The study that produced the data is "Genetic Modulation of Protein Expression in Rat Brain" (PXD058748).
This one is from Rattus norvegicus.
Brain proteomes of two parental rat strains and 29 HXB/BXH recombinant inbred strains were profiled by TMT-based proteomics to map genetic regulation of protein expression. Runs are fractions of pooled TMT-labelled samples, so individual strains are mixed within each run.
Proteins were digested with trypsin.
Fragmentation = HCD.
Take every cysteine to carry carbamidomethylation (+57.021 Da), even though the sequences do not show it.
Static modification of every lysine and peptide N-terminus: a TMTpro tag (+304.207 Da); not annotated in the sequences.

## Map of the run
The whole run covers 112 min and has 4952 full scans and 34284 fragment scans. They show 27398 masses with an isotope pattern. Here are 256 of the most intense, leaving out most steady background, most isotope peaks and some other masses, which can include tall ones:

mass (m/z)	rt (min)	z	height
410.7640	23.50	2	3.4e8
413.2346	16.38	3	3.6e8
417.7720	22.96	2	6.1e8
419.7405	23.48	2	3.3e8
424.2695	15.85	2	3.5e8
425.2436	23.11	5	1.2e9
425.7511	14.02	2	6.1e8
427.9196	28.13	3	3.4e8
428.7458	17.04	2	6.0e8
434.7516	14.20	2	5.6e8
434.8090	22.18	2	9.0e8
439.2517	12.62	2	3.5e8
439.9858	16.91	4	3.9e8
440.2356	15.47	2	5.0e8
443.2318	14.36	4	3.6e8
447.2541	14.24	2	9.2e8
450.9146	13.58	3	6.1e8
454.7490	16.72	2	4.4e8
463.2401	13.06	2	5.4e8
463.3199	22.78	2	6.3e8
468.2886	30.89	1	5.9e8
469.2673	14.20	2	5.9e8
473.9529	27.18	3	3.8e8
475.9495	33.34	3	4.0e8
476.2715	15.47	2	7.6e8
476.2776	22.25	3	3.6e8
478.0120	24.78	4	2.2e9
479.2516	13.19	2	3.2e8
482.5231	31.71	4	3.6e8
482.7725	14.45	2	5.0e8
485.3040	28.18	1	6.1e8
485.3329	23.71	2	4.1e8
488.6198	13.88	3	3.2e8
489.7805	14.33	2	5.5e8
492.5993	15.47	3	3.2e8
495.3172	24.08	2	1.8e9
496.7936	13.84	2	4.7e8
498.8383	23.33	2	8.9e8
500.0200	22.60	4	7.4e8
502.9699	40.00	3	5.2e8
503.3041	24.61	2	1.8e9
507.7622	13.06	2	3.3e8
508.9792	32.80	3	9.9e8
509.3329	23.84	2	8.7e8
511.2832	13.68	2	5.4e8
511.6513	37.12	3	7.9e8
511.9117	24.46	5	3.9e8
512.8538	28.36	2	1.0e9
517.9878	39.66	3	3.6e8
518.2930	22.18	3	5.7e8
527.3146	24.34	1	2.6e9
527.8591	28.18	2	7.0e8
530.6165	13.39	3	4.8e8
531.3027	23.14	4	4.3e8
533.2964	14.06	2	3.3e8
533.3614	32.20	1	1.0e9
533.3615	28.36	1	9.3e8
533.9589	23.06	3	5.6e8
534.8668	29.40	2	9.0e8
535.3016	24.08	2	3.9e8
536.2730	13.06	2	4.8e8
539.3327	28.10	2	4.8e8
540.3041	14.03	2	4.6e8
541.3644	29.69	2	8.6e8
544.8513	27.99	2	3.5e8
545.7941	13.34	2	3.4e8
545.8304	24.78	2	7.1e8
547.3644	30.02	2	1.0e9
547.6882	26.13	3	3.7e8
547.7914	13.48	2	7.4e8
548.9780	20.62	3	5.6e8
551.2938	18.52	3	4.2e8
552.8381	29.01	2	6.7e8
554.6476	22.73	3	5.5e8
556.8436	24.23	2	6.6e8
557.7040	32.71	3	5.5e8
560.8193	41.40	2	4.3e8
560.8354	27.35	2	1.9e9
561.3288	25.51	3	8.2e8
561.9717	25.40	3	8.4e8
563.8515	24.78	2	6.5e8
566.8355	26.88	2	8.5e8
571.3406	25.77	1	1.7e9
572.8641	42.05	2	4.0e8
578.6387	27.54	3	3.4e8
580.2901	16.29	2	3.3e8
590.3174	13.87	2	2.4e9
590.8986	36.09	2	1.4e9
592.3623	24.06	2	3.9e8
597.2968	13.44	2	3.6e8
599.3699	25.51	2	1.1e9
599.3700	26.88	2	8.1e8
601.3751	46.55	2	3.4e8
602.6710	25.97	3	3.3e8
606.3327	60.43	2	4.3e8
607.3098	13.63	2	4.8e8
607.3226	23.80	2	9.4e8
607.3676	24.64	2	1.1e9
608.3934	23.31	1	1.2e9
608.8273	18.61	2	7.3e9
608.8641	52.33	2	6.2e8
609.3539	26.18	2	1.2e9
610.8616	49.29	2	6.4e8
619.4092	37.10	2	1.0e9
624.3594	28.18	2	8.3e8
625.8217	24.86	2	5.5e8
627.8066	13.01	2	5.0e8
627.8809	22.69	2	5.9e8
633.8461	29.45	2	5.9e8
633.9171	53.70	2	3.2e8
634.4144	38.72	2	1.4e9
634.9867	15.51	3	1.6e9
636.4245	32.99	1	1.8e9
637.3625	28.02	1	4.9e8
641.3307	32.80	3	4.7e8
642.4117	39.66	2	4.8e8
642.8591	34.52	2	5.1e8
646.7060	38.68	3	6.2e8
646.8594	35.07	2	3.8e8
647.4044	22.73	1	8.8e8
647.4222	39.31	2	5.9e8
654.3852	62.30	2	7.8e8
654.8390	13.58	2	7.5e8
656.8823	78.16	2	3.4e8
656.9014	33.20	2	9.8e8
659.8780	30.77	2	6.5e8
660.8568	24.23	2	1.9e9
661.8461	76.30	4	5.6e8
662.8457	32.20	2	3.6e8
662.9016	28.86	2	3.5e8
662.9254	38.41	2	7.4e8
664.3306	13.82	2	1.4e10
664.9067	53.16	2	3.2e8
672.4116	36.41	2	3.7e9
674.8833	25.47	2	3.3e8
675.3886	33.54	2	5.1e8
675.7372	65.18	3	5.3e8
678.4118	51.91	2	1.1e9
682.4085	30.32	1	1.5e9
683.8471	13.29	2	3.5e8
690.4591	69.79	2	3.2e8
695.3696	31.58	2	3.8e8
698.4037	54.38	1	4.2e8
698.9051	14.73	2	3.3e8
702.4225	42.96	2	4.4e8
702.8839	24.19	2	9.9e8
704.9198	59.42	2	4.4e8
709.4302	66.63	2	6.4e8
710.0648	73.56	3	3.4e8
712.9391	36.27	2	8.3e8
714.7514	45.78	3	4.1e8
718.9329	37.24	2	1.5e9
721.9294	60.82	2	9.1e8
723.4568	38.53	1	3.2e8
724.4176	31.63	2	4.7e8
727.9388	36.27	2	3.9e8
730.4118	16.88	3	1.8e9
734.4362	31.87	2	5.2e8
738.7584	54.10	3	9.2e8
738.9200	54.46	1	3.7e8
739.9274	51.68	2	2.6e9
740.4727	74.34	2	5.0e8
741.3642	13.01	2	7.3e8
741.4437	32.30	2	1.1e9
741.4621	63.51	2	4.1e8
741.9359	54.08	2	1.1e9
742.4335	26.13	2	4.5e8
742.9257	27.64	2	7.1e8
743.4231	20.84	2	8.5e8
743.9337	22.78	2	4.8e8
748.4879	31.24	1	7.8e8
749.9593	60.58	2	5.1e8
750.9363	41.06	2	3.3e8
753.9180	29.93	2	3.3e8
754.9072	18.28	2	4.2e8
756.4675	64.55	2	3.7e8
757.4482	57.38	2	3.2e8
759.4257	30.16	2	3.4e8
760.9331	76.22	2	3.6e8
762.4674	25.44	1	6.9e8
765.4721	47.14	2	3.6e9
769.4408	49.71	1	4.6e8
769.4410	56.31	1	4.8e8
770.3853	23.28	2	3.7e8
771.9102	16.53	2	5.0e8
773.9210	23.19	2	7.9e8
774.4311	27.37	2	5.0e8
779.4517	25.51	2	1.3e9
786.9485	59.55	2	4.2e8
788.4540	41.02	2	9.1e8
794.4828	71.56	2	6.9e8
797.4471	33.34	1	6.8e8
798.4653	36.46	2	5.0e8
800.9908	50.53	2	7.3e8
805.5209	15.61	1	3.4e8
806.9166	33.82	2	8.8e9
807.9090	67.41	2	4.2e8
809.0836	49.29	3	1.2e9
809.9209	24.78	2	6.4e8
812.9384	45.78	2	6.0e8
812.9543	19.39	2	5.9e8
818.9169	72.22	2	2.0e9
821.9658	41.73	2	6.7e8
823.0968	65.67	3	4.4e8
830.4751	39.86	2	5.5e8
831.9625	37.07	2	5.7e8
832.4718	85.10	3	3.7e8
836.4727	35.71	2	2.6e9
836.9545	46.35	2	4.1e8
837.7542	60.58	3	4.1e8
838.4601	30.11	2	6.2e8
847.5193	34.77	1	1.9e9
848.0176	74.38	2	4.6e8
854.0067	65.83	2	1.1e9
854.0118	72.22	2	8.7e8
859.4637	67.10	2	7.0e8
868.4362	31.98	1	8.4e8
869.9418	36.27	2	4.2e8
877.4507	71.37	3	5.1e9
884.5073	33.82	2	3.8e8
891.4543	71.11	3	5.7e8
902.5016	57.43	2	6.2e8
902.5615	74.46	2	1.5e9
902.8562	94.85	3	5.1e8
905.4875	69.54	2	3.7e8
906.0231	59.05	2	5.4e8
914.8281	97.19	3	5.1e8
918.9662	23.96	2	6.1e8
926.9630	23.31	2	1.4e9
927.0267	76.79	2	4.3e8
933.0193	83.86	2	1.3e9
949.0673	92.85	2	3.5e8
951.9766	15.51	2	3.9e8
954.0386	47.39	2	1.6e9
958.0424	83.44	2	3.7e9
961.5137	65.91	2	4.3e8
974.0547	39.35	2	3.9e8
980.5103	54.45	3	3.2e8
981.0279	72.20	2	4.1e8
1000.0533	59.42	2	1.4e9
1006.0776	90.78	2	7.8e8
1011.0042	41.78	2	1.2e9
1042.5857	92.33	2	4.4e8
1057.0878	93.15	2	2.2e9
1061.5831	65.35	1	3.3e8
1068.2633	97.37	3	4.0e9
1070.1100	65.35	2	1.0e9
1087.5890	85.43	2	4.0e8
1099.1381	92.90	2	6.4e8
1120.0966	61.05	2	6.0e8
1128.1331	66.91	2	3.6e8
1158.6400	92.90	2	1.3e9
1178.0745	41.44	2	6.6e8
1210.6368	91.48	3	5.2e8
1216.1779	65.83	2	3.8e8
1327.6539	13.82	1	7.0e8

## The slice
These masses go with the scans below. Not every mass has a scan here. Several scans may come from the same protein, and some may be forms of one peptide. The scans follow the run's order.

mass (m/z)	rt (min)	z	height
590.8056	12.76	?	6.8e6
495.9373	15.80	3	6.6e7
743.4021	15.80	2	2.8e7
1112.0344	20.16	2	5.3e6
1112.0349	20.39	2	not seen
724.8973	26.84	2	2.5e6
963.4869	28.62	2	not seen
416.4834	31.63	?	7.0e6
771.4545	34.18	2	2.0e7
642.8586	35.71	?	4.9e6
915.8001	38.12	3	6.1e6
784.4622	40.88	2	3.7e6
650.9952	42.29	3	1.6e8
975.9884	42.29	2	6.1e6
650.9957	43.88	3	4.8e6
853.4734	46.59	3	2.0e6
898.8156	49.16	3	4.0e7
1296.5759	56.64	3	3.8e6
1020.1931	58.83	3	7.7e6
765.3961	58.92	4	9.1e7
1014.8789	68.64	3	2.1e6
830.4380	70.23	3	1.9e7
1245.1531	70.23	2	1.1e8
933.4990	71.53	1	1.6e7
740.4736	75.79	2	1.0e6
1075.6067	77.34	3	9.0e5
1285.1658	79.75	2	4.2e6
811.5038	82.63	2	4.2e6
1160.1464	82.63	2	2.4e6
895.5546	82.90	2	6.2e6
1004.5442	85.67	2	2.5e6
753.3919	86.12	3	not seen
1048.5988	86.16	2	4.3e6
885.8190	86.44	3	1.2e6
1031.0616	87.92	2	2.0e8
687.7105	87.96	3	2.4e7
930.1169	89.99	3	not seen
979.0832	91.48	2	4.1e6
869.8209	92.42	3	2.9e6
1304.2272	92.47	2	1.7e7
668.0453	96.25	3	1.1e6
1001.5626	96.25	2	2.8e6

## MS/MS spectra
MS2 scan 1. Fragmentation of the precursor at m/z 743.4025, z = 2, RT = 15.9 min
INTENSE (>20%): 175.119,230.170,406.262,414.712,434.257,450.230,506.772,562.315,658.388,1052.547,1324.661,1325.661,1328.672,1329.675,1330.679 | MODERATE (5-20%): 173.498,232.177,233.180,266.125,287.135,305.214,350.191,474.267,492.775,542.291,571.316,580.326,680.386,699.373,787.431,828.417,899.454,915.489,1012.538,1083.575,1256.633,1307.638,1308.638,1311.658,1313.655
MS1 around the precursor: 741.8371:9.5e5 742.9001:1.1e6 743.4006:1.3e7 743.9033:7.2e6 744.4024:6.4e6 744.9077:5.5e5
Candidates, best first:
1. EHQEALAVER: 99%
Matched peaks:
* 175.119 = y1
* 474.267 = y4
* 658.388 = y6
* 787.431 = y7
* 915.489 = y8
* 1052.547 = y9
* 434.257 = b1
* 571.316 = b2
* 699.373 = b3
* 828.417 = b4
* 899.454 = b5
* 450.230 = b5 2+
* 1012.538 = b6
* 506.772 = b6 2+
* 1083.575 = b7
* 542.291 = b7 2+
* 287.135 = y2-NH3
* 406.262 = a1
* 266.125 = internal-HQ
* 305.214 = intact tag

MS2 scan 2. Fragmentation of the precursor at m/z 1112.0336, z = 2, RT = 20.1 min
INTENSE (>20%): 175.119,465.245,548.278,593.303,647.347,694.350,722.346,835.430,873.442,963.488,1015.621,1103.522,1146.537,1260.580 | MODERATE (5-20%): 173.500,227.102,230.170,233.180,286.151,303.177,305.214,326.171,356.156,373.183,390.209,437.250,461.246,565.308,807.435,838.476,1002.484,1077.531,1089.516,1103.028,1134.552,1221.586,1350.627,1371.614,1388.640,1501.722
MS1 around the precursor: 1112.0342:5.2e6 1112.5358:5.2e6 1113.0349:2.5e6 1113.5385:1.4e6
Candidates, best first:
1. CQEIQNGSEPEVSASQR: 99%
Matched peaks:
* 175.119 = y1
* 303.177 = y2
* 390.209 = y3
* 461.246 = y4
* 548.278 = y5
* 647.347 = y6
* 873.442 = y8
* 1002.484 = y9
* 1089.516 = y10
* 1146.537 = y11
* 1260.580 = y12
* 1388.640 = y13
* 1501.722 = y14
* 465.245 = b1
* 593.303 = b2
* 722.346 = b3
* 835.430 = b4
* 963.488 = b5
* 1077.531 = b6
* 1134.552 = b7
* 1221.586 = b8
* 1350.627 = b9
* 286.151 = y2-NH3
* 373.183 = y3-NH3
* 1371.614 = y13-NH3
* 437.250 = a1
* 565.308 = a2
* 694.350 = a3
* 807.435 = a4
* 1103.028 = p-H2O 2+
* 1103.522 = p-NH3 2+
* 227.102 = internal-EP
* 326.171 = internal-PEV
* 305.214 = intact tag

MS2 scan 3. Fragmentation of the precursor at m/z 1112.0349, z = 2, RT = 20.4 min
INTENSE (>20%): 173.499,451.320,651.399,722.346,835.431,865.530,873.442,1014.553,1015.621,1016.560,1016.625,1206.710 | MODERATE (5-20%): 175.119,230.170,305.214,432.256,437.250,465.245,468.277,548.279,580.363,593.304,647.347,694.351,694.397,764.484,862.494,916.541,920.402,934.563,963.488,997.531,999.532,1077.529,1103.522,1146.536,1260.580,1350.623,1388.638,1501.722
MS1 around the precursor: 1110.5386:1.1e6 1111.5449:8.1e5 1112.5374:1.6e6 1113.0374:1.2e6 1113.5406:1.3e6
Same precursor as scan 2 and at about the same time. The peaks in common include scan 2's y1, y5, y6, y8, y11, y12, y13 and y14.
Candidates, best first:
1. CQEIQNGSEPEVSASQR: 99%
Matched peaks:
* 175.119 = y1
* 548.279 = y5
* 647.347 = y6
* 873.442 = y8
* 1146.536 = y11
* 1260.580 = y12
* 1388.638 = y13
* 1501.722 = y14
* 465.245 = b1
* 593.304 = b2
* 722.346 = b3
* 835.431 = b4
* 963.488 = b5
* 1077.529 = b6
* 1350.623 = b9
* 437.250 = a1
* 694.351 = a3
* 1103.522 = p-NH3 2+
* 305.214 = intact tag

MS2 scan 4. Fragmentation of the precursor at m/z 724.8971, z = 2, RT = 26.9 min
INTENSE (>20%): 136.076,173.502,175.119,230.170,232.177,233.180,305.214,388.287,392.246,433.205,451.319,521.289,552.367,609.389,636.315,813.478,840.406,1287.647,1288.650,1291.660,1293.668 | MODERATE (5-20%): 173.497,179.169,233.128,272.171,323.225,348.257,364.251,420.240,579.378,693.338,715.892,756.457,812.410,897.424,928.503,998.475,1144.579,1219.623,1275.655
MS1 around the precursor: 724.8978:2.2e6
Candidates, best first:
1. SEDGFGTK: 99%
Matched peaks:
* 451.319 = y1
* 552.367 = y2
* 609.389 = y3
* 756.457 = y4
* 813.478 = y5
* 928.503 = y6
* 392.246 = b1
* 521.289 = b2
* 636.315 = b3
* 693.338 = b4
* 840.406 = b5
* 897.424 = b6
* 998.475 = b7
* 364.251 = a1
* 812.410 = a5
* 715.892 = p-H2O 2+
* 305.214 = intact tag

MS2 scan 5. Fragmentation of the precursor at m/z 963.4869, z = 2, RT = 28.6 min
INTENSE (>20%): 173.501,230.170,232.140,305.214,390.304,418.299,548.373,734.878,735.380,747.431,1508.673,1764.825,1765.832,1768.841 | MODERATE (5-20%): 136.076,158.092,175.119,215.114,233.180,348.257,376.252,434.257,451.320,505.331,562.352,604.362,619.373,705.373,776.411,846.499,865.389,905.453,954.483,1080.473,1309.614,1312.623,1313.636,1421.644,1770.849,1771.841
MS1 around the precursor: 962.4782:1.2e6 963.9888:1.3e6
Candidates, best first:
1. ISGGQVGTGCGTLSDGR: 99%
Matched peaks:
* 175.119 = y1
* 232.140 = y2
* 865.389 = y8
* 1080.473 = y11
* 1421.644 = y15
* 1508.673 = y16
* 418.299 = b1
* 505.331 = b2
* 562.352 = b3
* 619.373 = b4
* 747.431 = b5
* 846.499 = b6
* 158.092 = y1-NH3
* 215.114 = y2-NH3
* 390.304 = a1
* 954.483 = p-H2O 2+
* 305.214 = intact tag

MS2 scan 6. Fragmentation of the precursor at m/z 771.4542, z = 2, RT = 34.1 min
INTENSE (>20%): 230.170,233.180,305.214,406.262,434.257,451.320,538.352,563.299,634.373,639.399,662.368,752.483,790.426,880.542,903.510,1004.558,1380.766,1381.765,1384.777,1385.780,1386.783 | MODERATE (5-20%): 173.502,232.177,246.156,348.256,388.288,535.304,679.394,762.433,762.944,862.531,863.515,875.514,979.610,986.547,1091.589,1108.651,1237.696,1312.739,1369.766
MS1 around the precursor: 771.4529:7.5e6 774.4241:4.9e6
Candidates, best first:
1. EEVQLTSK: 99%
Matched peaks:
* 451.320 = y1
* 538.352 = y2
* 639.399 = y3
* 752.483 = y4
* 880.542 = y5
* 979.610 = y6
* 1108.651 = y7
* 434.257 = b1
* 563.299 = b2
* 662.368 = b3
* 790.426 = b4
* 903.510 = b5
* 1004.558 = b6
* 1091.589 = b7
* 862.531 = y5-H2O
* 863.515 = y5-NH3
* 986.547 = b6-H2O
* 406.262 = a1
* 535.304 = a2
* 634.373 = a3
* 762.433 = a4
* 875.514 = a5
* 762.944 = p-NH3 2+
* 305.214 = intact tag

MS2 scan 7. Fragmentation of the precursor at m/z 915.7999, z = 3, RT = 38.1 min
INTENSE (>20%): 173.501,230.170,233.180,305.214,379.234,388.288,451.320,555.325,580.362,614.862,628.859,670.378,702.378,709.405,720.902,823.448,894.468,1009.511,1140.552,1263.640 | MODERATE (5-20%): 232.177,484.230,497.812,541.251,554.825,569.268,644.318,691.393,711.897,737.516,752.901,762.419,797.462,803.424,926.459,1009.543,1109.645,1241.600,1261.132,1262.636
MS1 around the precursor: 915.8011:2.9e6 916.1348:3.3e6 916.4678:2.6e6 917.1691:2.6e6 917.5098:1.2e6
Candidates, best first:
1. KQEDFM(ox)TTMDANEEK: 99%
Matched peaks:
* 451.320 = y1
* 580.362 = y2
* 709.405 = y3
* 823.448 = y4
* 1009.511 = y6
* 1140.552 = y7
* 1241.600 = y8
* 737.516 = b1
* 497.812 = b3 2+
* 1109.645 = b4
* 555.325 = b4 2+
* 628.859 = b5 2+
* 702.378 = b6 2+
* 752.901 = b7 2+
* 803.424 = b8 2+
* 926.459 = b10 2+
* 691.393 = y3-H2O
* 894.468 = p-CH4SO 3+
* 305.214 = intact tag

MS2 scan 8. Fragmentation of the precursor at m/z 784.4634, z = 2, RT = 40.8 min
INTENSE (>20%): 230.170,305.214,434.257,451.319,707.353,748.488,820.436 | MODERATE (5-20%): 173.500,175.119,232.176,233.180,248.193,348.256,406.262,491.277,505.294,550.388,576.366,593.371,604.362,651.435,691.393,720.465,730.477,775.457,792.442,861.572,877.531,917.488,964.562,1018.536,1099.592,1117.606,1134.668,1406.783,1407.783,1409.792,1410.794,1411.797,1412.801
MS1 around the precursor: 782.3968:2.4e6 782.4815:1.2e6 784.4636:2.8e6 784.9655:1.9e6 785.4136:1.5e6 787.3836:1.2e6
Candidates, best first:
1. EAVSPESLK: 60%
2. EAVSEPSLK: 40%
The peaks leave doubt about the order of one residue pair.
Matched peaks for the leading candidate:
* 451.319 = y1
* 651.435 = y3
* 877.531 = y5
* 964.562 = y6
* 1134.668 = y8
* 434.257 = b1
* 505.294 = b2
* 604.362 = b3
* 691.393 = b4
* 917.488 = b6
* 1117.606 = b8
* 1099.592 = b8-H2O
* 406.262 = a1
* 576.366 = a3
* 775.457 = p-H2O 2+
* 305.214 = intact tag

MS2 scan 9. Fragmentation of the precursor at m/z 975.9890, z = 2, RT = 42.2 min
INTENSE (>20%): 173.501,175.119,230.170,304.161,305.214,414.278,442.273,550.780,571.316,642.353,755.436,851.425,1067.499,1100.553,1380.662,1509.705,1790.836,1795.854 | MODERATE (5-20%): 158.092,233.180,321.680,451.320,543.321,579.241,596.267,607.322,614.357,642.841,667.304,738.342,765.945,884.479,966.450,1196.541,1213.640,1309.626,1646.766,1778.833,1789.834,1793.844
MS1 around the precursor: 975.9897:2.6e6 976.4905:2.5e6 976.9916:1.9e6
Candidates, best first:
1. HEAIETDIAAYEER: 99%
Matched peaks:
* 175.119 = y1
* 304.161 = y2
* 596.267 = y4
* 667.304 = y5
* 738.342 = y6
* 851.425 = y7
* 966.450 = y8
* 1067.499 = y9
* 1196.541 = y10
* 1309.626 = y11
* 1380.662 = y12
* 1509.705 = y13
* 442.273 = b1
* 571.316 = b2
* 642.353 = b3
* 755.436 = b4
* 884.479 = b5
* 1100.553 = b7
* 550.780 = b7 2+
* 1213.640 = b8
* 607.322 = b8 2+
* 642.841 = b9 2+
* 158.092 = y1-NH3
* 579.241 = y4-NH3
* 414.278 = a1
* 543.321 = a2
* 614.357 = a3
* 305.214 = intact tag

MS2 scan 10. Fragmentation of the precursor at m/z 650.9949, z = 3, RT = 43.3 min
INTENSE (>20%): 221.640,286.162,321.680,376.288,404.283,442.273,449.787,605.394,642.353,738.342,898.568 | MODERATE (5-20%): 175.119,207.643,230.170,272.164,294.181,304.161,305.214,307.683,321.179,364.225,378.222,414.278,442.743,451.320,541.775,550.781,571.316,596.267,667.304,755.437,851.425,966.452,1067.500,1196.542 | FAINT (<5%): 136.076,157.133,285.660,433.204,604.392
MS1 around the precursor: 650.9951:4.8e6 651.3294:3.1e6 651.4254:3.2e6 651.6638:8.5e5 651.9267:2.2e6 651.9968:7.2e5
The same neutral mass as scan 9, in a different charge state. Shared peaks include that scan's y2, y4, y5, y6, y7, y8, y9 and y10.
Candidates, best first:
1. HEAIETDIAAYEER: 99%
Matched peaks:
* 175.119 = y1
* 304.161 = y2
* 433.204 = y3
* 596.267 = y4
* 667.304 = y5
* 738.342 = y6
* 851.425 = y7
* 966.452 = y8
* 1067.500 = y9
* 1196.542 = y10
* 442.273 = b1
* 221.640 = b1 2+
* 571.316 = b2
* 286.162 = b2 2+
* 642.353 = b3
* 321.680 = b3 2+
* 755.437 = b4
* 378.222 = b4 2+
* 442.743 = b5 2+
* 550.781 = b7 2+
* 541.775 = b7-H2O 2+
* 414.278 = a1
* 136.076 = immonium Y
* 305.214 = intact tag

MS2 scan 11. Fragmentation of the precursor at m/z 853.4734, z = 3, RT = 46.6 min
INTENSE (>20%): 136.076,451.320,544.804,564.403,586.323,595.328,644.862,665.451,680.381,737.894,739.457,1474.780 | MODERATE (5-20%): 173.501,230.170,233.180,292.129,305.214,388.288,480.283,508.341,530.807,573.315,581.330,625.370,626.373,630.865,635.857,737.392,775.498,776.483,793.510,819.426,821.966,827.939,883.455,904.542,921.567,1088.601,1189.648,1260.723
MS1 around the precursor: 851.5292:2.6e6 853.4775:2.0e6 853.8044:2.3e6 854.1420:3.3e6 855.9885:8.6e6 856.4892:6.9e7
Candidates, best first:
1. RVEAAQETVADYQQTIK: 99%
Matched peaks:
* 451.320 = y1
* 564.403 = y2
* 665.451 = y3
* 793.510 = y4
* 921.567 = y5
* 635.857 = y8 2+
* 480.283 = b6 2+
* 1088.601 = b7
* 544.804 = b7 2+
* 1189.648 = b8
* 595.328 = b8 2+
* 644.862 = b9 2+
* 680.381 = b10 2+
* 1474.780 = b11
* 737.894 = b11 2+
* 819.426 = b12 2+
* 883.455 = b13 2+
* 775.498 = y4-H2O
* 776.483 = y4-NH3
* 904.542 = y5-NH3
* 586.323 = b8-H2O 2+
* 292.129 = internal-YQ
* 136.076 = immonium Y
* 305.214 = intact tag

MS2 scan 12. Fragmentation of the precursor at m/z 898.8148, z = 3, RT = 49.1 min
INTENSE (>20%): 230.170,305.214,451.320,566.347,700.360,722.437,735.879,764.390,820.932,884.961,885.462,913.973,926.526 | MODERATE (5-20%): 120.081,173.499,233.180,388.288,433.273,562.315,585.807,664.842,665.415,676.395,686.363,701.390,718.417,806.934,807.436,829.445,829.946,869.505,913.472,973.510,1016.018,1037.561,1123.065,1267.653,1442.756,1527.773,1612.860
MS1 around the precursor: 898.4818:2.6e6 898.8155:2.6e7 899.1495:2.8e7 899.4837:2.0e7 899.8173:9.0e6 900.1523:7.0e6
Candidates, best first:
1. QERPPEEGTAAGLQGFGVDK: 99%
Matched peaks:
* 451.320 = y1
* 566.347 = y2
* 665.415 = y3
* 722.437 = y4
* 869.505 = y5
* 926.526 = y6
* 433.273 = b1
* 562.315 = b2
* 718.417 = b3
* 585.807 = b7 2+
* 664.842 = b9 2+
* 700.360 = b10 2+
* 735.879 = b11 2+
* 1527.773 = b12
* 764.390 = b12 2+
* 820.932 = b13 2+
* 884.961 = b14 2+
* 913.472 = b15 2+
* 1037.561 = y7-NH3
* 1123.065 = y19-NH3 2+
* 701.390 = b3-NH3
* 120.081 = immonium F
* 305.214 = intact tag
* 885.462 = b14 2+ 13C
* 913.973 = b15 2+ 13C

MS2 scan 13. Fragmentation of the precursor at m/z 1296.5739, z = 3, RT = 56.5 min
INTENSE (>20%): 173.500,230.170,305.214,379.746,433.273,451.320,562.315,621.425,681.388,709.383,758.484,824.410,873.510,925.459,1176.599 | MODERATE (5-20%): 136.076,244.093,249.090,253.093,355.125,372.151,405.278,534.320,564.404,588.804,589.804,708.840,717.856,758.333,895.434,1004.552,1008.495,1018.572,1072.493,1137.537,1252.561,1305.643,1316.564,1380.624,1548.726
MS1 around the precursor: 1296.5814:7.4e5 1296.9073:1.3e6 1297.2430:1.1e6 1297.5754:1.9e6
Candidates, best first:
1. QEFDTM(ox)EDQAGDYTM(ox)LQDQEGDMDHGLK: 99%
Matched peaks:
* 451.320 = y1
* 564.404 = y2
* 621.425 = y3
* 758.484 = y4
* 379.746 = y4 2+
* 873.510 = y5
* 1004.552 = y6
* 1176.599 = y8
* 588.804 = y8 2+
* 1305.643 = y9
* 1548.726 = y11
* 895.434 = y13 2+
* 433.273 = b1
* 562.315 = b2
* 709.383 = b3
* 824.410 = b4
* 925.459 = b5
* 1072.493 = b6
* 1316.564 = b8
* 708.840 = y10-NH3 2+
* 1008.495 = b6-CH4SO
* 1137.537 = b7-CH4SO
* 1252.561 = b8-CH4SO
* 1380.624 = b9-CH4SO
* 405.278 = a1
* 534.320 = a2
* 681.388 = a3
* 244.093 = internal-DQ
* 249.090 = internal-TM(ox)
* 253.093 = internal-DH
* 372.151 = internal-QDQ
* 136.076 = immonium Y
* 305.214 = intact tag

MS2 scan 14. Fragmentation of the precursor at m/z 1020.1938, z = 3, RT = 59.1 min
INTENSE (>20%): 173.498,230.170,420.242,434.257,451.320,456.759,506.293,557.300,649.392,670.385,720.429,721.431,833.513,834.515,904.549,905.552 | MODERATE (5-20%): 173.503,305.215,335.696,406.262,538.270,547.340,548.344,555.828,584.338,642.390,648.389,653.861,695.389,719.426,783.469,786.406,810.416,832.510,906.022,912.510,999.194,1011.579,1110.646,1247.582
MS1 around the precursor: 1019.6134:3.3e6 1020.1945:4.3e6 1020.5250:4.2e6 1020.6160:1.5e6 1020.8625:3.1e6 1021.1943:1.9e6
Candidates, best first:
1. DHIIEVVGSSM(ox)PLIGDHQDEDK: 99%
Matched peaks:
* 451.320 = y1
* 695.389 = y3
* 810.416 = y4
* 538.270 = y6 2+
* 1247.582 = y8
* 420.242 = b1
* 557.300 = b2
* 670.385 = b3
* 335.696 = b3 2+
* 783.469 = b4
* 912.510 = b5
* 456.759 = b5 2+
* 1011.579 = b6
* 506.293 = b6 2+
* 1110.646 = b7
* 555.828 = b7 2+
* 584.338 = b8 2+
* 642.390 = a3
* 305.215 = intact tag

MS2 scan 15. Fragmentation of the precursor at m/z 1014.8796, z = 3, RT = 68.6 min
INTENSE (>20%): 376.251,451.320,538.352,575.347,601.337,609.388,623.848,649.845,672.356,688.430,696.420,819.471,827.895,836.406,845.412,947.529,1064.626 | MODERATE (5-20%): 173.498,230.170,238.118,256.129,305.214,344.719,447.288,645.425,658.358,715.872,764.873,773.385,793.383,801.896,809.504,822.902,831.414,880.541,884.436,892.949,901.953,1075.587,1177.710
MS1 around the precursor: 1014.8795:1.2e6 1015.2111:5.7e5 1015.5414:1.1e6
Candidates, best first:
1. AAQLMQQM(ox)ANSNGSILPSALSASK: 99%
Matched peaks:
* 451.320 = y1
* 538.352 = y2
* 609.388 = y3
* 696.420 = y4
* 809.504 = y5
* 880.541 = y6
* 1064.626 = y8
* 1177.710 = y9
* 376.251 = b1
* 447.288 = b2
* 575.347 = b3
* 688.430 = b4
* 819.471 = b5
* 947.529 = b6
* 1075.587 = b7
* 238.118 = internal-PSA-H2O
* 256.129 = internal-PSA
* 305.214 = intact tag

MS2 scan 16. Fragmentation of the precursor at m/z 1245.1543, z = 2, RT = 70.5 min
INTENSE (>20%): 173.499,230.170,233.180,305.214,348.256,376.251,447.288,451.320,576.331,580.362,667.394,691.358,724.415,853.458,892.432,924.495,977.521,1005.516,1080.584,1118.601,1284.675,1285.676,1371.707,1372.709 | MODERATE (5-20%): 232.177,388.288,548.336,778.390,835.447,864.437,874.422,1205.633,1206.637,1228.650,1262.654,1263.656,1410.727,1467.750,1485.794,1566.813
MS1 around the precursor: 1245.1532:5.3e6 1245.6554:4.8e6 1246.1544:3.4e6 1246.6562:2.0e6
Candidates, best first:
1. AAEDSNLISGFGVAEGSEK: 99%
Matched peaks:
* 451.320 = y1
* 580.362 = y2
* 667.394 = y3
* 724.415 = y4
* 853.458 = y5
* 924.495 = y6
* 1080.584 = y8
* 1284.675 = y10
* 1371.707 = y11
* 376.251 = b1
* 447.288 = b2
* 576.331 = b3
* 691.358 = b4
* 778.390 = b5
* 892.432 = b6
* 1005.516 = b7
* 1118.601 = b8
* 1205.633 = b9
* 1262.654 = b10
* 835.447 = y5-H2O
* 874.422 = b6-H2O
* 348.256 = a1
* 548.336 = a3
* 864.437 = a6
* 977.521 = a7
* 305.214 = intact tag
* 1263.656 = b10 13C
* 1285.676 = y10 13C
* 1372.709 = y11 13C

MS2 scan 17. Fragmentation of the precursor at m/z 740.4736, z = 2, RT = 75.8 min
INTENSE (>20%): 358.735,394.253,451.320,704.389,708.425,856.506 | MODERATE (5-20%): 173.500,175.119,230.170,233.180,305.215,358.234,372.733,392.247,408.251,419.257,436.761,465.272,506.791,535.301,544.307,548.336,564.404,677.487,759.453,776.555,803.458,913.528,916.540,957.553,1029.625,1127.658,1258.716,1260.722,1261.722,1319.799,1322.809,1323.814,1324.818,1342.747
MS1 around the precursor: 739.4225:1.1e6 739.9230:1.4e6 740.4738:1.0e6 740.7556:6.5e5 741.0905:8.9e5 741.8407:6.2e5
Candidates, best first:
1. NGLDVLLK: 99%
Matched peaks:
* 451.320 = y1
* 564.404 = y2
* 677.487 = y3
* 776.555 = y4
* 419.257 = b1
* 704.389 = b4
* 803.458 = b5
* 916.540 = b6
* 1029.625 = b7
* 305.215 = intact tag

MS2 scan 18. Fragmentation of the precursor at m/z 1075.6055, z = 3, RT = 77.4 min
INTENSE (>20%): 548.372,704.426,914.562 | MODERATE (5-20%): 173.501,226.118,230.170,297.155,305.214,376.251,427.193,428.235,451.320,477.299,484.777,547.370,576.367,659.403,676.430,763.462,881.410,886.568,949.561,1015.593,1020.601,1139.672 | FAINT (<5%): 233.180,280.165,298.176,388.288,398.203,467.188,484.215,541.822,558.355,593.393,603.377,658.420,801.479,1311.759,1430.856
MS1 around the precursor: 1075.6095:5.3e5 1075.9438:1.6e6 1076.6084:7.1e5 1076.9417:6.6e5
Candidates, best first:
1. ATVQPLPQATGPSNQPSLLASVSQPK: 99%
Matched peaks:
* 451.320 = y1
* 548.372 = y2
* 676.430 = y3
* 763.462 = y4
* 949.561 = y6
* 1020.601 = y7
* 1430.856 = y11
* 376.251 = b1
* 477.299 = b2
* 576.367 = b3
* 704.426 = b4
* 801.479 = b5
* 914.562 = b6
* 1139.672 = b8
* 1311.759 = b10
* 658.420 = y3-H2O
* 659.403 = y3-NH3
* 558.355 = b3-H2O
* 886.568 = a6
* 226.118 = internal-QP
* 280.165 = internal-PSL-H2O
* 297.155 = internal-PQA
* 298.176 = internal-PSL
* 398.203 = internal-PQAT
* 427.193 = internal-PSNQ
* 305.214 = intact tag

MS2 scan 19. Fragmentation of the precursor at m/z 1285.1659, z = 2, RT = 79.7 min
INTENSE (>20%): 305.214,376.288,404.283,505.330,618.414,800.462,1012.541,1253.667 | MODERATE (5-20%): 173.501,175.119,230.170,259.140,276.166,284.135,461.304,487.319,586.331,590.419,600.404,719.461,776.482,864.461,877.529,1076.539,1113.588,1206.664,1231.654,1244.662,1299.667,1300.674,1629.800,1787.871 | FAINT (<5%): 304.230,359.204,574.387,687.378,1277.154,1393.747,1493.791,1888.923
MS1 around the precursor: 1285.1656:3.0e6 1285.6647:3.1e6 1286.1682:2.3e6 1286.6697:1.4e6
Candidates, best first:
1. VTITGTSQNWTPDLTNLM(ox)TR: 99%
Matched peaks:
* 175.119 = y1
* 276.166 = y2
* 864.461 = y7
* 1076.539 = y9
* 404.283 = b1
* 505.330 = b2
* 618.414 = b3
* 719.461 = b4
* 776.482 = b5
* 877.529 = b6
* 1206.664 = b9
* 1493.791 = b11
* 259.140 = y2-NH3
* 359.204 = y3-CH4SO
* 586.331 = y5-CH4SO
* 687.378 = y6-CH4SO
* 800.462 = y7-CH4SO
* 1012.541 = y9-CH4SO
* 1113.588 = y10-CH4SO
* 1299.667 = y11-CH4SO
* 487.319 = b2-H2O
* 600.404 = b3-H2O
* 376.288 = a1
* 590.419 = a3
* 305.214 = intact tag
* 1300.674 = y11-CH4SO 13C

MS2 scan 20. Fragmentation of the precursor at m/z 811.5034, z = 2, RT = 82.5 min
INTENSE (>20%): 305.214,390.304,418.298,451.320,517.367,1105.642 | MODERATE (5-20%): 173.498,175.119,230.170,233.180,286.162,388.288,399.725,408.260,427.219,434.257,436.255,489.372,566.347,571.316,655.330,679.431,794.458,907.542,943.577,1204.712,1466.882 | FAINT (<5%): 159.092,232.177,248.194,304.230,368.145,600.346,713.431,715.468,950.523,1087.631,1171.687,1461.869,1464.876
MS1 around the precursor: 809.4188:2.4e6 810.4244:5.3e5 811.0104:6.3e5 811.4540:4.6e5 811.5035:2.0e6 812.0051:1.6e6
Candidates, best first:
1. LVPTLDLDK: 99%
Matched peaks:
* 451.320 = y1
* 566.347 = y2
* 679.431 = y3
* 794.458 = y4
* 907.542 = y5
* 1105.642 = y7
* 1204.712 = y8
* 418.298 = b1
* 517.367 = b2
* 715.468 = b4
* 943.577 = b6
* 1171.687 = b8
* 1087.631 = y7-H2O
* 390.304 = a1
* 489.372 = a2
* 427.219 = internal-PTLD
* 655.330 = internal-PTLDLD
* 305.214 = intact tag

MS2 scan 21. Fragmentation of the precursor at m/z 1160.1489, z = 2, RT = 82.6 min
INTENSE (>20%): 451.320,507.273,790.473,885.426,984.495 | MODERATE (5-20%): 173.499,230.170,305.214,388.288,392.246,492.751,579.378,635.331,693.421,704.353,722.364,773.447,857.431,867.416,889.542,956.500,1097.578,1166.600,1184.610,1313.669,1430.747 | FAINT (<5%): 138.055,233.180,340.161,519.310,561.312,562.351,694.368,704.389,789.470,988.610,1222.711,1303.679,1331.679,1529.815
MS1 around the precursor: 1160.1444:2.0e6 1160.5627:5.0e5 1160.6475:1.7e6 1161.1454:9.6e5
Candidates, best first:
1. SDQSYVISFVVPNQK: 99%
Matched peaks:
* 451.320 = y1
* 579.378 = y2
* 693.421 = y3
* 790.473 = y4
* 889.542 = y5
* 988.610 = y6
* 1222.711 = y8
* 392.246 = b1
* 507.273 = b2
* 635.331 = b3
* 722.364 = b4
* 885.426 = b5
* 984.495 = b6
* 1097.578 = b7
* 1184.610 = b8
* 1331.679 = b9
* 1430.747 = b10
* 1529.815 = b11
* 562.351 = y2-NH3
* 773.447 = y4-NH3
* 704.353 = b4-H2O
* 867.416 = b5-H2O
* 1166.600 = b8-H2O
* 1313.669 = b9-H2O
* 694.368 = a4
* 857.431 = a5
* 956.500 = a6
* 1303.679 = a9
* 340.161 = internal-PNQ
* 305.214 = intact tag

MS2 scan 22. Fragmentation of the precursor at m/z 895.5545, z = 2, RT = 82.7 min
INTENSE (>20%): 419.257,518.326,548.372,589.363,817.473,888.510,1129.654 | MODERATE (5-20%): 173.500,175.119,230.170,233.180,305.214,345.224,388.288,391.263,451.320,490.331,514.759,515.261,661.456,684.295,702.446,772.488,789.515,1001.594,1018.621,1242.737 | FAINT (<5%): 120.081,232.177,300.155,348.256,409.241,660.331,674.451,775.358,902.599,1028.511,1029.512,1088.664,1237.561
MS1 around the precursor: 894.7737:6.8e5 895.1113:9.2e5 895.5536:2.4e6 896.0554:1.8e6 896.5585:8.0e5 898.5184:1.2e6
Candidates, best first:
1. NVALDALQLPK: 99%
Matched peaks:
* 451.320 = y1
* 548.372 = y2
* 661.456 = y3
* 789.515 = y4
* 902.599 = y5
* 1088.664 = y7
* 419.257 = b1
* 518.326 = b2
* 589.363 = b3
* 702.446 = b4
* 817.473 = b5
* 888.510 = b6
* 1001.594 = b7
* 1129.654 = b8
* 1242.737 = b9
* 772.488 = y4-NH3
* 391.263 = a1
* 490.331 = a2
* 674.451 = a4
* 300.155 = internal-ALD
* 305.214 = intact tag

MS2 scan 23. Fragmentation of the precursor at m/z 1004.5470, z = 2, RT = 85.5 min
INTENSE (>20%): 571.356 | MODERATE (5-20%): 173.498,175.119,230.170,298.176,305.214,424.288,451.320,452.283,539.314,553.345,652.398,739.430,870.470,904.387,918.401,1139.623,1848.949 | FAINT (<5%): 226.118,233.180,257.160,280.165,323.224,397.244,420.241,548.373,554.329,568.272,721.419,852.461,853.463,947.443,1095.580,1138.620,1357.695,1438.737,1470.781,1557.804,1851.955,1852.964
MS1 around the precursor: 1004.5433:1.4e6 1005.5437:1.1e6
Candidates, best first:
1. FSLSMPQVQDPSLVR: 99%
Matched peaks:
* 175.119 = y1
* 571.356 = y5
* 1138.620 = y10
* 452.283 = b1
* 539.314 = b2
* 652.398 = b3
* 739.430 = b4
* 870.470 = b5
* 1095.580 = b7
* 257.160 = y2-NH3
* 553.345 = y5-H2O
* 554.329 = y5-NH3
* 721.419 = b4-H2O
* 852.461 = b5-H2O
* 424.288 = a1
* 226.118 = internal-PQ
* 280.165 = internal-PSL-H2O
* 298.176 = internal-PSL
* 397.244 = internal-PSLV
* 568.272 = internal-PQVQD
* 305.214 = intact tag

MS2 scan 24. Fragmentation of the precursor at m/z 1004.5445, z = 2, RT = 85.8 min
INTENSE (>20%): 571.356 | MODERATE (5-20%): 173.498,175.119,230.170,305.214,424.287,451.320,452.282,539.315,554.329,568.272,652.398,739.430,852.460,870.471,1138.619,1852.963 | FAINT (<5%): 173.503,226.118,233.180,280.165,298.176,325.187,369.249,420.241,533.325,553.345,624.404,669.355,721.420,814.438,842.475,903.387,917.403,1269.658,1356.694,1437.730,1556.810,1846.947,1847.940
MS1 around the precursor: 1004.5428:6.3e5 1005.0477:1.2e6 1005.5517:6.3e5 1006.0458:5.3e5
The same precursor as scan 23 and at about the same time. Recurring here: scan 23's b1, b2, b3, b4, b5, y1, y5 and y10.
Candidates, best first:
1. FSLSMPQVQDPSLVR: 99%
Matched peaks:
* 175.119 = y1
* 571.356 = y5
* 814.438 = y7
* 1138.619 = y10
* 1269.658 = y11
* 1356.694 = y12
* 1556.810 = y14
* 452.282 = b1
* 539.315 = b2
* 652.398 = b3
* 739.430 = b4
* 870.471 = b5
* 1437.730 = b10
* 553.345 = y5-H2O
* 554.329 = y5-NH3
* 669.355 = y6-NH3
* 721.420 = b4-H2O
* 852.460 = b5-H2O
* 424.287 = a1
* 624.404 = a3
* 842.475 = a5
* 226.118 = internal-PQ
* 280.165 = internal-PSL-H2O
* 298.176 = internal-PSL
* 325.187 = internal-PQV
* 568.272 = internal-PQVQD
* 305.214 = intact tag

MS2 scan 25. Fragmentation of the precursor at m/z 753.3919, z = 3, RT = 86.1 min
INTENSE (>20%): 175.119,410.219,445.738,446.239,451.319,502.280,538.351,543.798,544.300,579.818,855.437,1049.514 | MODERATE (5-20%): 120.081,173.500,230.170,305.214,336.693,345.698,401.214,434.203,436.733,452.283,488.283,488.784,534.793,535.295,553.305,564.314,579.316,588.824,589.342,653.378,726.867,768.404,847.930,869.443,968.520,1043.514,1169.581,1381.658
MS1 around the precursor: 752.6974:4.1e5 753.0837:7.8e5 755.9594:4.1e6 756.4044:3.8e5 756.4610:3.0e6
Candidates, best first:
1. SESIRPDEFSLEIFER: 90%
Matched peaks:
* 175.119 = y1
* 564.314 = y4
* 1169.581 = y9
* 1381.658 = y11
* 869.443 = y14 2+
* 726.867 = b10 2+
* 847.930 = b12 2+
* 434.203 = y3-NH3
* 120.081 = immonium F
* 305.214 = intact tag

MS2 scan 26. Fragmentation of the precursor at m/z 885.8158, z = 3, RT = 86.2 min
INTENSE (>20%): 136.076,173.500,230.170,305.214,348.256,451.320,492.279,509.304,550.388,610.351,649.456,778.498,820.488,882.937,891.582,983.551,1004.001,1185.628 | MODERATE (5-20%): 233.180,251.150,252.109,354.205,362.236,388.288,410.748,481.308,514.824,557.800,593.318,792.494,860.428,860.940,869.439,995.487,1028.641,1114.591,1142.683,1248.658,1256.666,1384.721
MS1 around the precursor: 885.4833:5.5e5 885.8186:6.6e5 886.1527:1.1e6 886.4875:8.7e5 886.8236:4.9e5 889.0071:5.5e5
Candidates, best first:
1. GFTPLYMAAQENHLEVVK: 99%
Matched peaks:
* 451.320 = y1
* 550.388 = y2
* 649.456 = y3
* 778.498 = y4
* 891.582 = y5
* 1028.641 = y6
* 514.824 = y6 2+
* 1142.683 = y7
* 362.236 = b1
* 509.304 = b2
* 610.351 = b3
* 820.488 = b5
* 983.551 = b6
* 1114.591 = b7
* 1185.628 = b8
* 1256.666 = b9
* 1384.721 = b10
* 882.937 = b13 2+
* 1004.001 = b15 2+
* 995.487 = b15-NH3 2+
* 481.308 = a2
* 792.494 = a5
* 251.150 = internal-HL
* 252.109 = internal-NH
* 136.076 = immonium Y
* 305.214 = intact tag

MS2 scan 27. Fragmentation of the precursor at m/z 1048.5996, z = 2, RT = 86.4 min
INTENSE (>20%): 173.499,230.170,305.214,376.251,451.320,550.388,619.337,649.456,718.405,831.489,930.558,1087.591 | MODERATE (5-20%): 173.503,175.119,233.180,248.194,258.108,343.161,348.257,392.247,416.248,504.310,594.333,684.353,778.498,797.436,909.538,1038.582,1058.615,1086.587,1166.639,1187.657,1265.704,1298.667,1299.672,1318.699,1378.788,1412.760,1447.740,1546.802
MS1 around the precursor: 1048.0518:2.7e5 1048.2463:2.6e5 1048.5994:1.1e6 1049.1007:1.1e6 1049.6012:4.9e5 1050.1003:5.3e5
Candidates, best first:
1. AQDVLVQEMEVVK: 99%
Matched peaks:
* 451.320 = y1
* 550.388 = y2
* 649.456 = y3
* 778.498 = y4
* 909.538 = y5
* 1038.582 = y6
* 1166.639 = y7
* 1265.704 = y8
* 1378.788 = y9
* 376.251 = b1
* 504.310 = b2
* 619.337 = b3
* 718.405 = b4
* 831.489 = b5
* 930.558 = b6
* 1058.615 = b7
* 1187.657 = b8
* 1318.699 = b9
* 1447.740 = b10
* 1546.802 = b11
* 348.257 = a1
* 258.108 = internal-QE
* 343.161 = internal-QDV
* 305.214 = intact tag

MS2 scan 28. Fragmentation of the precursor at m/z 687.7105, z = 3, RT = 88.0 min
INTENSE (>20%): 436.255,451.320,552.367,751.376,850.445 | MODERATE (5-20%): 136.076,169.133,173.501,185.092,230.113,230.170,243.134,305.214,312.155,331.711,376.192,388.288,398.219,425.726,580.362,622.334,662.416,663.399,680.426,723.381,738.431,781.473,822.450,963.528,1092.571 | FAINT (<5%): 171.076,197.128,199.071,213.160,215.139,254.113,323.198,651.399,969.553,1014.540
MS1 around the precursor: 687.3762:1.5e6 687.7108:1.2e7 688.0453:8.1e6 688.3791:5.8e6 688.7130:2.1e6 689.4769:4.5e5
Candidates, best first:
1. MWEVLESTTQTK: 99%
Matched peaks:
* 451.320 = y1
* 552.367 = y2
* 680.426 = y3
* 781.473 = y4
* 969.553 = y6
* 436.255 = b1
* 622.334 = b2
* 751.376 = b3
* 850.445 = b4
* 963.528 = b5
* 1092.571 = b6
* 662.416 = y3-H2O
* 663.399 = y3-NH3
* 331.711 = y3-H2O 2+
* 723.381 = a3
* 822.450 = a4
* 213.160 = internal-VL
* 215.139 = internal-LE-CO
* 230.113 = internal-TQ
* 243.134 = internal-LE
* 305.214 = intact tag

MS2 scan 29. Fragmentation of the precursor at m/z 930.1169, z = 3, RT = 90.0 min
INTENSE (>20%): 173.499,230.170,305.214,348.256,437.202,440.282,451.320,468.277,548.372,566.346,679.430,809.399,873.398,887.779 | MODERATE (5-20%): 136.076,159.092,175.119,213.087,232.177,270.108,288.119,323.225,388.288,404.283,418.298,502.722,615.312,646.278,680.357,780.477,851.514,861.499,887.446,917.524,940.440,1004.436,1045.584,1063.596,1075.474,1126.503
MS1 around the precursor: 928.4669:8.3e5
Candidates, best first:
1. YM(ox)EEMADTADAIEM(ox)ATLDK: 90%
Matched peaks:
* 451.320 = y1
* 566.346 = y2
* 679.430 = y3
* 780.477 = y4
* 851.514 = y5
* 468.277 = b1
* 615.312 = b2
* 873.398 = b4
* 1004.436 = b5
* 1075.474 = b6
* 1063.596 = y7-CH4SO
* 680.357 = b3-CH4SO
* 809.399 = b4-CH4SO
* 940.440 = b5-CH4SO
* 1126.503 = b7-CH4SO
* 440.282 = a1
* 270.108 = internal-ADT-H2O
* 288.119 = internal-ADT
* 136.076 = immonium Y
* 305.214 = intact tag

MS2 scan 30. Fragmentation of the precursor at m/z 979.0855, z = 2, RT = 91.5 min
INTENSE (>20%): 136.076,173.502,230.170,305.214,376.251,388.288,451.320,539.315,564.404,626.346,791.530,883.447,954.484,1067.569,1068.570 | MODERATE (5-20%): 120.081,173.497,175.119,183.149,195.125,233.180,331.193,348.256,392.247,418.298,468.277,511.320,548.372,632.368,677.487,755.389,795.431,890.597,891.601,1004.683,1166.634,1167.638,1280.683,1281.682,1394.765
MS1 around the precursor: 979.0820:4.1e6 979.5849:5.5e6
Candidates, best first:
1. AYSEQAIVNLLK: 99%
Matched peaks:
* 451.320 = y1
* 564.404 = y2
* 677.487 = y3
* 791.530 = y4
* 890.597 = y5
* 376.251 = b1
* 539.315 = b2
* 626.346 = b3
* 755.389 = b4
* 883.447 = b5
* 954.484 = b6
* 1067.569 = b7
* 1166.634 = b8
* 1280.683 = b9
* 348.256 = a1
* 511.320 = a2
* 136.076 = immonium Y
* 305.214 = intact tag
* 891.601 = y5 13C

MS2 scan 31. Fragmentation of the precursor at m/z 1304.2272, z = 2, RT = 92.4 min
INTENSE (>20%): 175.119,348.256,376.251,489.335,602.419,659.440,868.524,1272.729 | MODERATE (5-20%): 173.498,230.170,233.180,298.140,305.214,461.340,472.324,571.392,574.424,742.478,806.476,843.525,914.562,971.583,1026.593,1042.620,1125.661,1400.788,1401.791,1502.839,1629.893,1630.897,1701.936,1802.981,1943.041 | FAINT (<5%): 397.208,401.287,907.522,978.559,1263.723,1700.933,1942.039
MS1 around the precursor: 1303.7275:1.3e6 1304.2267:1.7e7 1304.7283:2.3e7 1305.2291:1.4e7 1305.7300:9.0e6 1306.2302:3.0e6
Candidates, best first:
1. ALIGM(ox)TAGATGAFVGTPAEVALIR: 99%
Matched peaks:
* 175.119 = y1
* 401.287 = y3
* 472.324 = y4
* 571.392 = y5
* 868.524 = y8
* 1026.593 = y10
* 1125.661 = y11
* 1272.729 = y12
* 1400.788 = y14
* 1629.893 = y17
* 1700.933 = y18
* 376.251 = b1
* 489.335 = b2
* 602.419 = b3
* 659.440 = b4
* 806.476 = b5
* 907.522 = b6
* 978.559 = b7
* 1942.039 = y21-CH4SO
* 742.478 = b5-CH4SO
* 843.525 = b6-CH4SO
* 914.562 = b7-CH4SO
* 971.583 = b8-CH4SO
* 1042.620 = b9-CH4SO
* 348.256 = a1
* 461.340 = a2
* 574.424 = a3
* 298.140 = internal-PAE
* 397.208 = internal-PAEV
* 305.214 = intact tag
* 1401.791 = y14 13C
* 1630.897 = y17 13C

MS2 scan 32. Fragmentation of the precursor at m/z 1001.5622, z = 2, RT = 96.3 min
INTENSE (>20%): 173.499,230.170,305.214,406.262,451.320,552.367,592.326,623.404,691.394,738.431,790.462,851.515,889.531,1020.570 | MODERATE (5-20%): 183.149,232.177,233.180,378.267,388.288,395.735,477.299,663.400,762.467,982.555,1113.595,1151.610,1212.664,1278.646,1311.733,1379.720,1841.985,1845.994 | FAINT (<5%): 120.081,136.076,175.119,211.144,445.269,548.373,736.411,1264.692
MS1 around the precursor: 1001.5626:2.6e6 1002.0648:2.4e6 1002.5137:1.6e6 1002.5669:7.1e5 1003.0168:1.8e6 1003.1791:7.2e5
Candidates, best first:
1. TADVVVMMLDATK: 99%
Matched peaks:
* 451.320 = y1
* 552.367 = y2
* 623.404 = y3
* 738.431 = y4
* 851.515 = y5
* 982.555 = y6
* 1113.595 = y7
* 1212.664 = y8
* 1311.733 = y9
* 406.262 = b1
* 477.299 = b2
* 592.326 = b3
* 691.394 = b4
* 790.462 = b5
* 889.531 = b6
* 1020.570 = b7
* 1151.610 = b8
* 1264.692 = b9
* 1379.720 = b10
* 378.267 = a1
* 663.400 = a4
* 762.467 = a5
* 305.214 = intact tag

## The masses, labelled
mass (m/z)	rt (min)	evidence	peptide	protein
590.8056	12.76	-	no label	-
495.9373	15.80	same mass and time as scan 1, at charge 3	EHQEALAVER	Lonp1
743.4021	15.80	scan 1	EHQEALAVER	Lonp1
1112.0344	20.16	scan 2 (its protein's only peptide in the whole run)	CQEIQNGSEPEVSASQR	Sugt1 (rests on one peptide)
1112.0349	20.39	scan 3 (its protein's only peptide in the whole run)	CQEIQNGSEPEVSASQR	Sugt1 (rests on one peptide)
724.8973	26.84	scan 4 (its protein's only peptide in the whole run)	SEDGFGTK	Med13l (rests on one peptide)
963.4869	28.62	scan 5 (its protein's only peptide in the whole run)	ISGGQVGTGCGTLSDGR	Reln (rests on one peptide)
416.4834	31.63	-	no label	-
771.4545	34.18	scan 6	EEVQLTSK	Gcn1
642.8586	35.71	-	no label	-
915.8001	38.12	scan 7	KQEDFM(ox)TTMDANEEK	Sptbn1
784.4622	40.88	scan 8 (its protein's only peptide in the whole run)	EAVSPESLK (uncertain)	Syt4, if the peptide is right (rests on one peptide)
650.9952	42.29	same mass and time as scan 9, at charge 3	HEAIETDIAAYEER	Sptbn1
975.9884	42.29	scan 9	HEAIETDIAAYEER	Sptbn1
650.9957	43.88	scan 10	HEAIETDIAAYEER	Sptbn1
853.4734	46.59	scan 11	RVEAAQETVADYQQTIK	Dctn1
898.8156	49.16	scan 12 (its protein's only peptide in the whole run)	QERPPEEGTAAGLQGFGVDK	Cmtm5 (rests on one peptide)
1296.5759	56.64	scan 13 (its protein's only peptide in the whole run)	QEFDTM(ox)EDQAGDYTM(ox)LQDQEGDMDHGLK	Mapt (rests on one peptide)
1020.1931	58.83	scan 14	DHIIEVVGSSM(ox)PLIGDHQDEDK	Syn1
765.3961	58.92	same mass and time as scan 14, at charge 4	DHIIEVVGSSM(ox)PLIGDHQDEDK	Syn1
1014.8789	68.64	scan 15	AAQLMQQM(ox)ANSNGSILPSALSASK	Baiap2
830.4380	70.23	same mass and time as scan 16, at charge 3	AAEDSNLISGFGVAEGSEK	RCG55996 (A6IAZ6)
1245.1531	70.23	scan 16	AAEDSNLISGFGVAEGSEK	RCG55996 (A6IAZ6)
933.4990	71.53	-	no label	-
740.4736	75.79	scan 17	NGLDVLLK	Slc25a11
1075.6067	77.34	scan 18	ATVQPLPQATGPSNQPSLLASVSQPK	RCG55996 (A6IAZ6)
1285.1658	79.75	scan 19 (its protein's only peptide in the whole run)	VTITGTSQNWTPDLTNLM(ox)TR	Omp (rests on one peptide)
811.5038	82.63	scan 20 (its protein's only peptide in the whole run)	LVPTLDLDK	Atg7 (rests on one peptide)
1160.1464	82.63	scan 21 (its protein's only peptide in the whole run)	SDQSYVISFVVPNQK	Acsl4 (rests on one peptide)
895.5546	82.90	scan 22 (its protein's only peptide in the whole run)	NVALDALQLPK	Fbxl18 (rests on one peptide)
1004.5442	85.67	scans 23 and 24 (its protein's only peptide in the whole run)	FSLSMPQVQDPSLVR	Ptprf (rests on one peptide)
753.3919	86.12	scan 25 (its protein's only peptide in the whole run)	SESIRPDEFSLEIFER	Plcb3 (rests on one peptide)
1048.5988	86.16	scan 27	AQDVLVQEMEVVK	Cdc5l
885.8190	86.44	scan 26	GFTPLYMAAQENHLEVVK	Ank1
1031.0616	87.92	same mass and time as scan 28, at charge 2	MWEVLESTTQTK	Sptbn1
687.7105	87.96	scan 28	MWEVLESTTQTK	Sptbn1
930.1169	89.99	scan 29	YM(ox)EEMADTADAIEM(ox)ATLDK	Dctn1
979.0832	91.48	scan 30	AYSEQAIVNLLK	Gcn1
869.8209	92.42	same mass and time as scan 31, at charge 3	ALIGM(ox)TAGATGAFVGTPAEVALIR	Slc25a11
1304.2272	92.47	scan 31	ALIGM(ox)TAGATGAFVGTPAEVALIR	Slc25a11
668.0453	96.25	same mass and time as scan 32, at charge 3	TADVVVMMLDATK	Drg2
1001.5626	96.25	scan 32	TADVVVMMLDATK	Drg2

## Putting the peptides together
- Scans 6 and 30: 2 peptides of Stalled ribosome sensor GCN1 (Gcn1, F1LRI5). These scans cover residues 822-829 and 2610-2621 of its 2671 residues.
- Scans 7, 9, 10 and 28: 3 peptides of Spectrin beta chain (Sptbn1, A6JQC5). These scans cover residues 464-477, 1210-1224 and 1361-1372 of its 2363 residues.
- Scans 11 and 29: 2 peptides of Dynactin subunit 1 (Dctn1, P28023). These scans cover residues 292-310 and 501-517 of its 1280 residues.
- Scans 16 and 18: 2 peptides of RCG55996 (rCG_55996, A6IAZ6). These scans cover residues 165-190 and 481-499 of its 891 residues.
- Scans 17 and 31: 2 peptides of Mitochondrial 2-oxoglutarate/malate carrier protein (Slc25a11, A6HG73). These scans cover residues 123-146 and 261-268 of its 314 residues.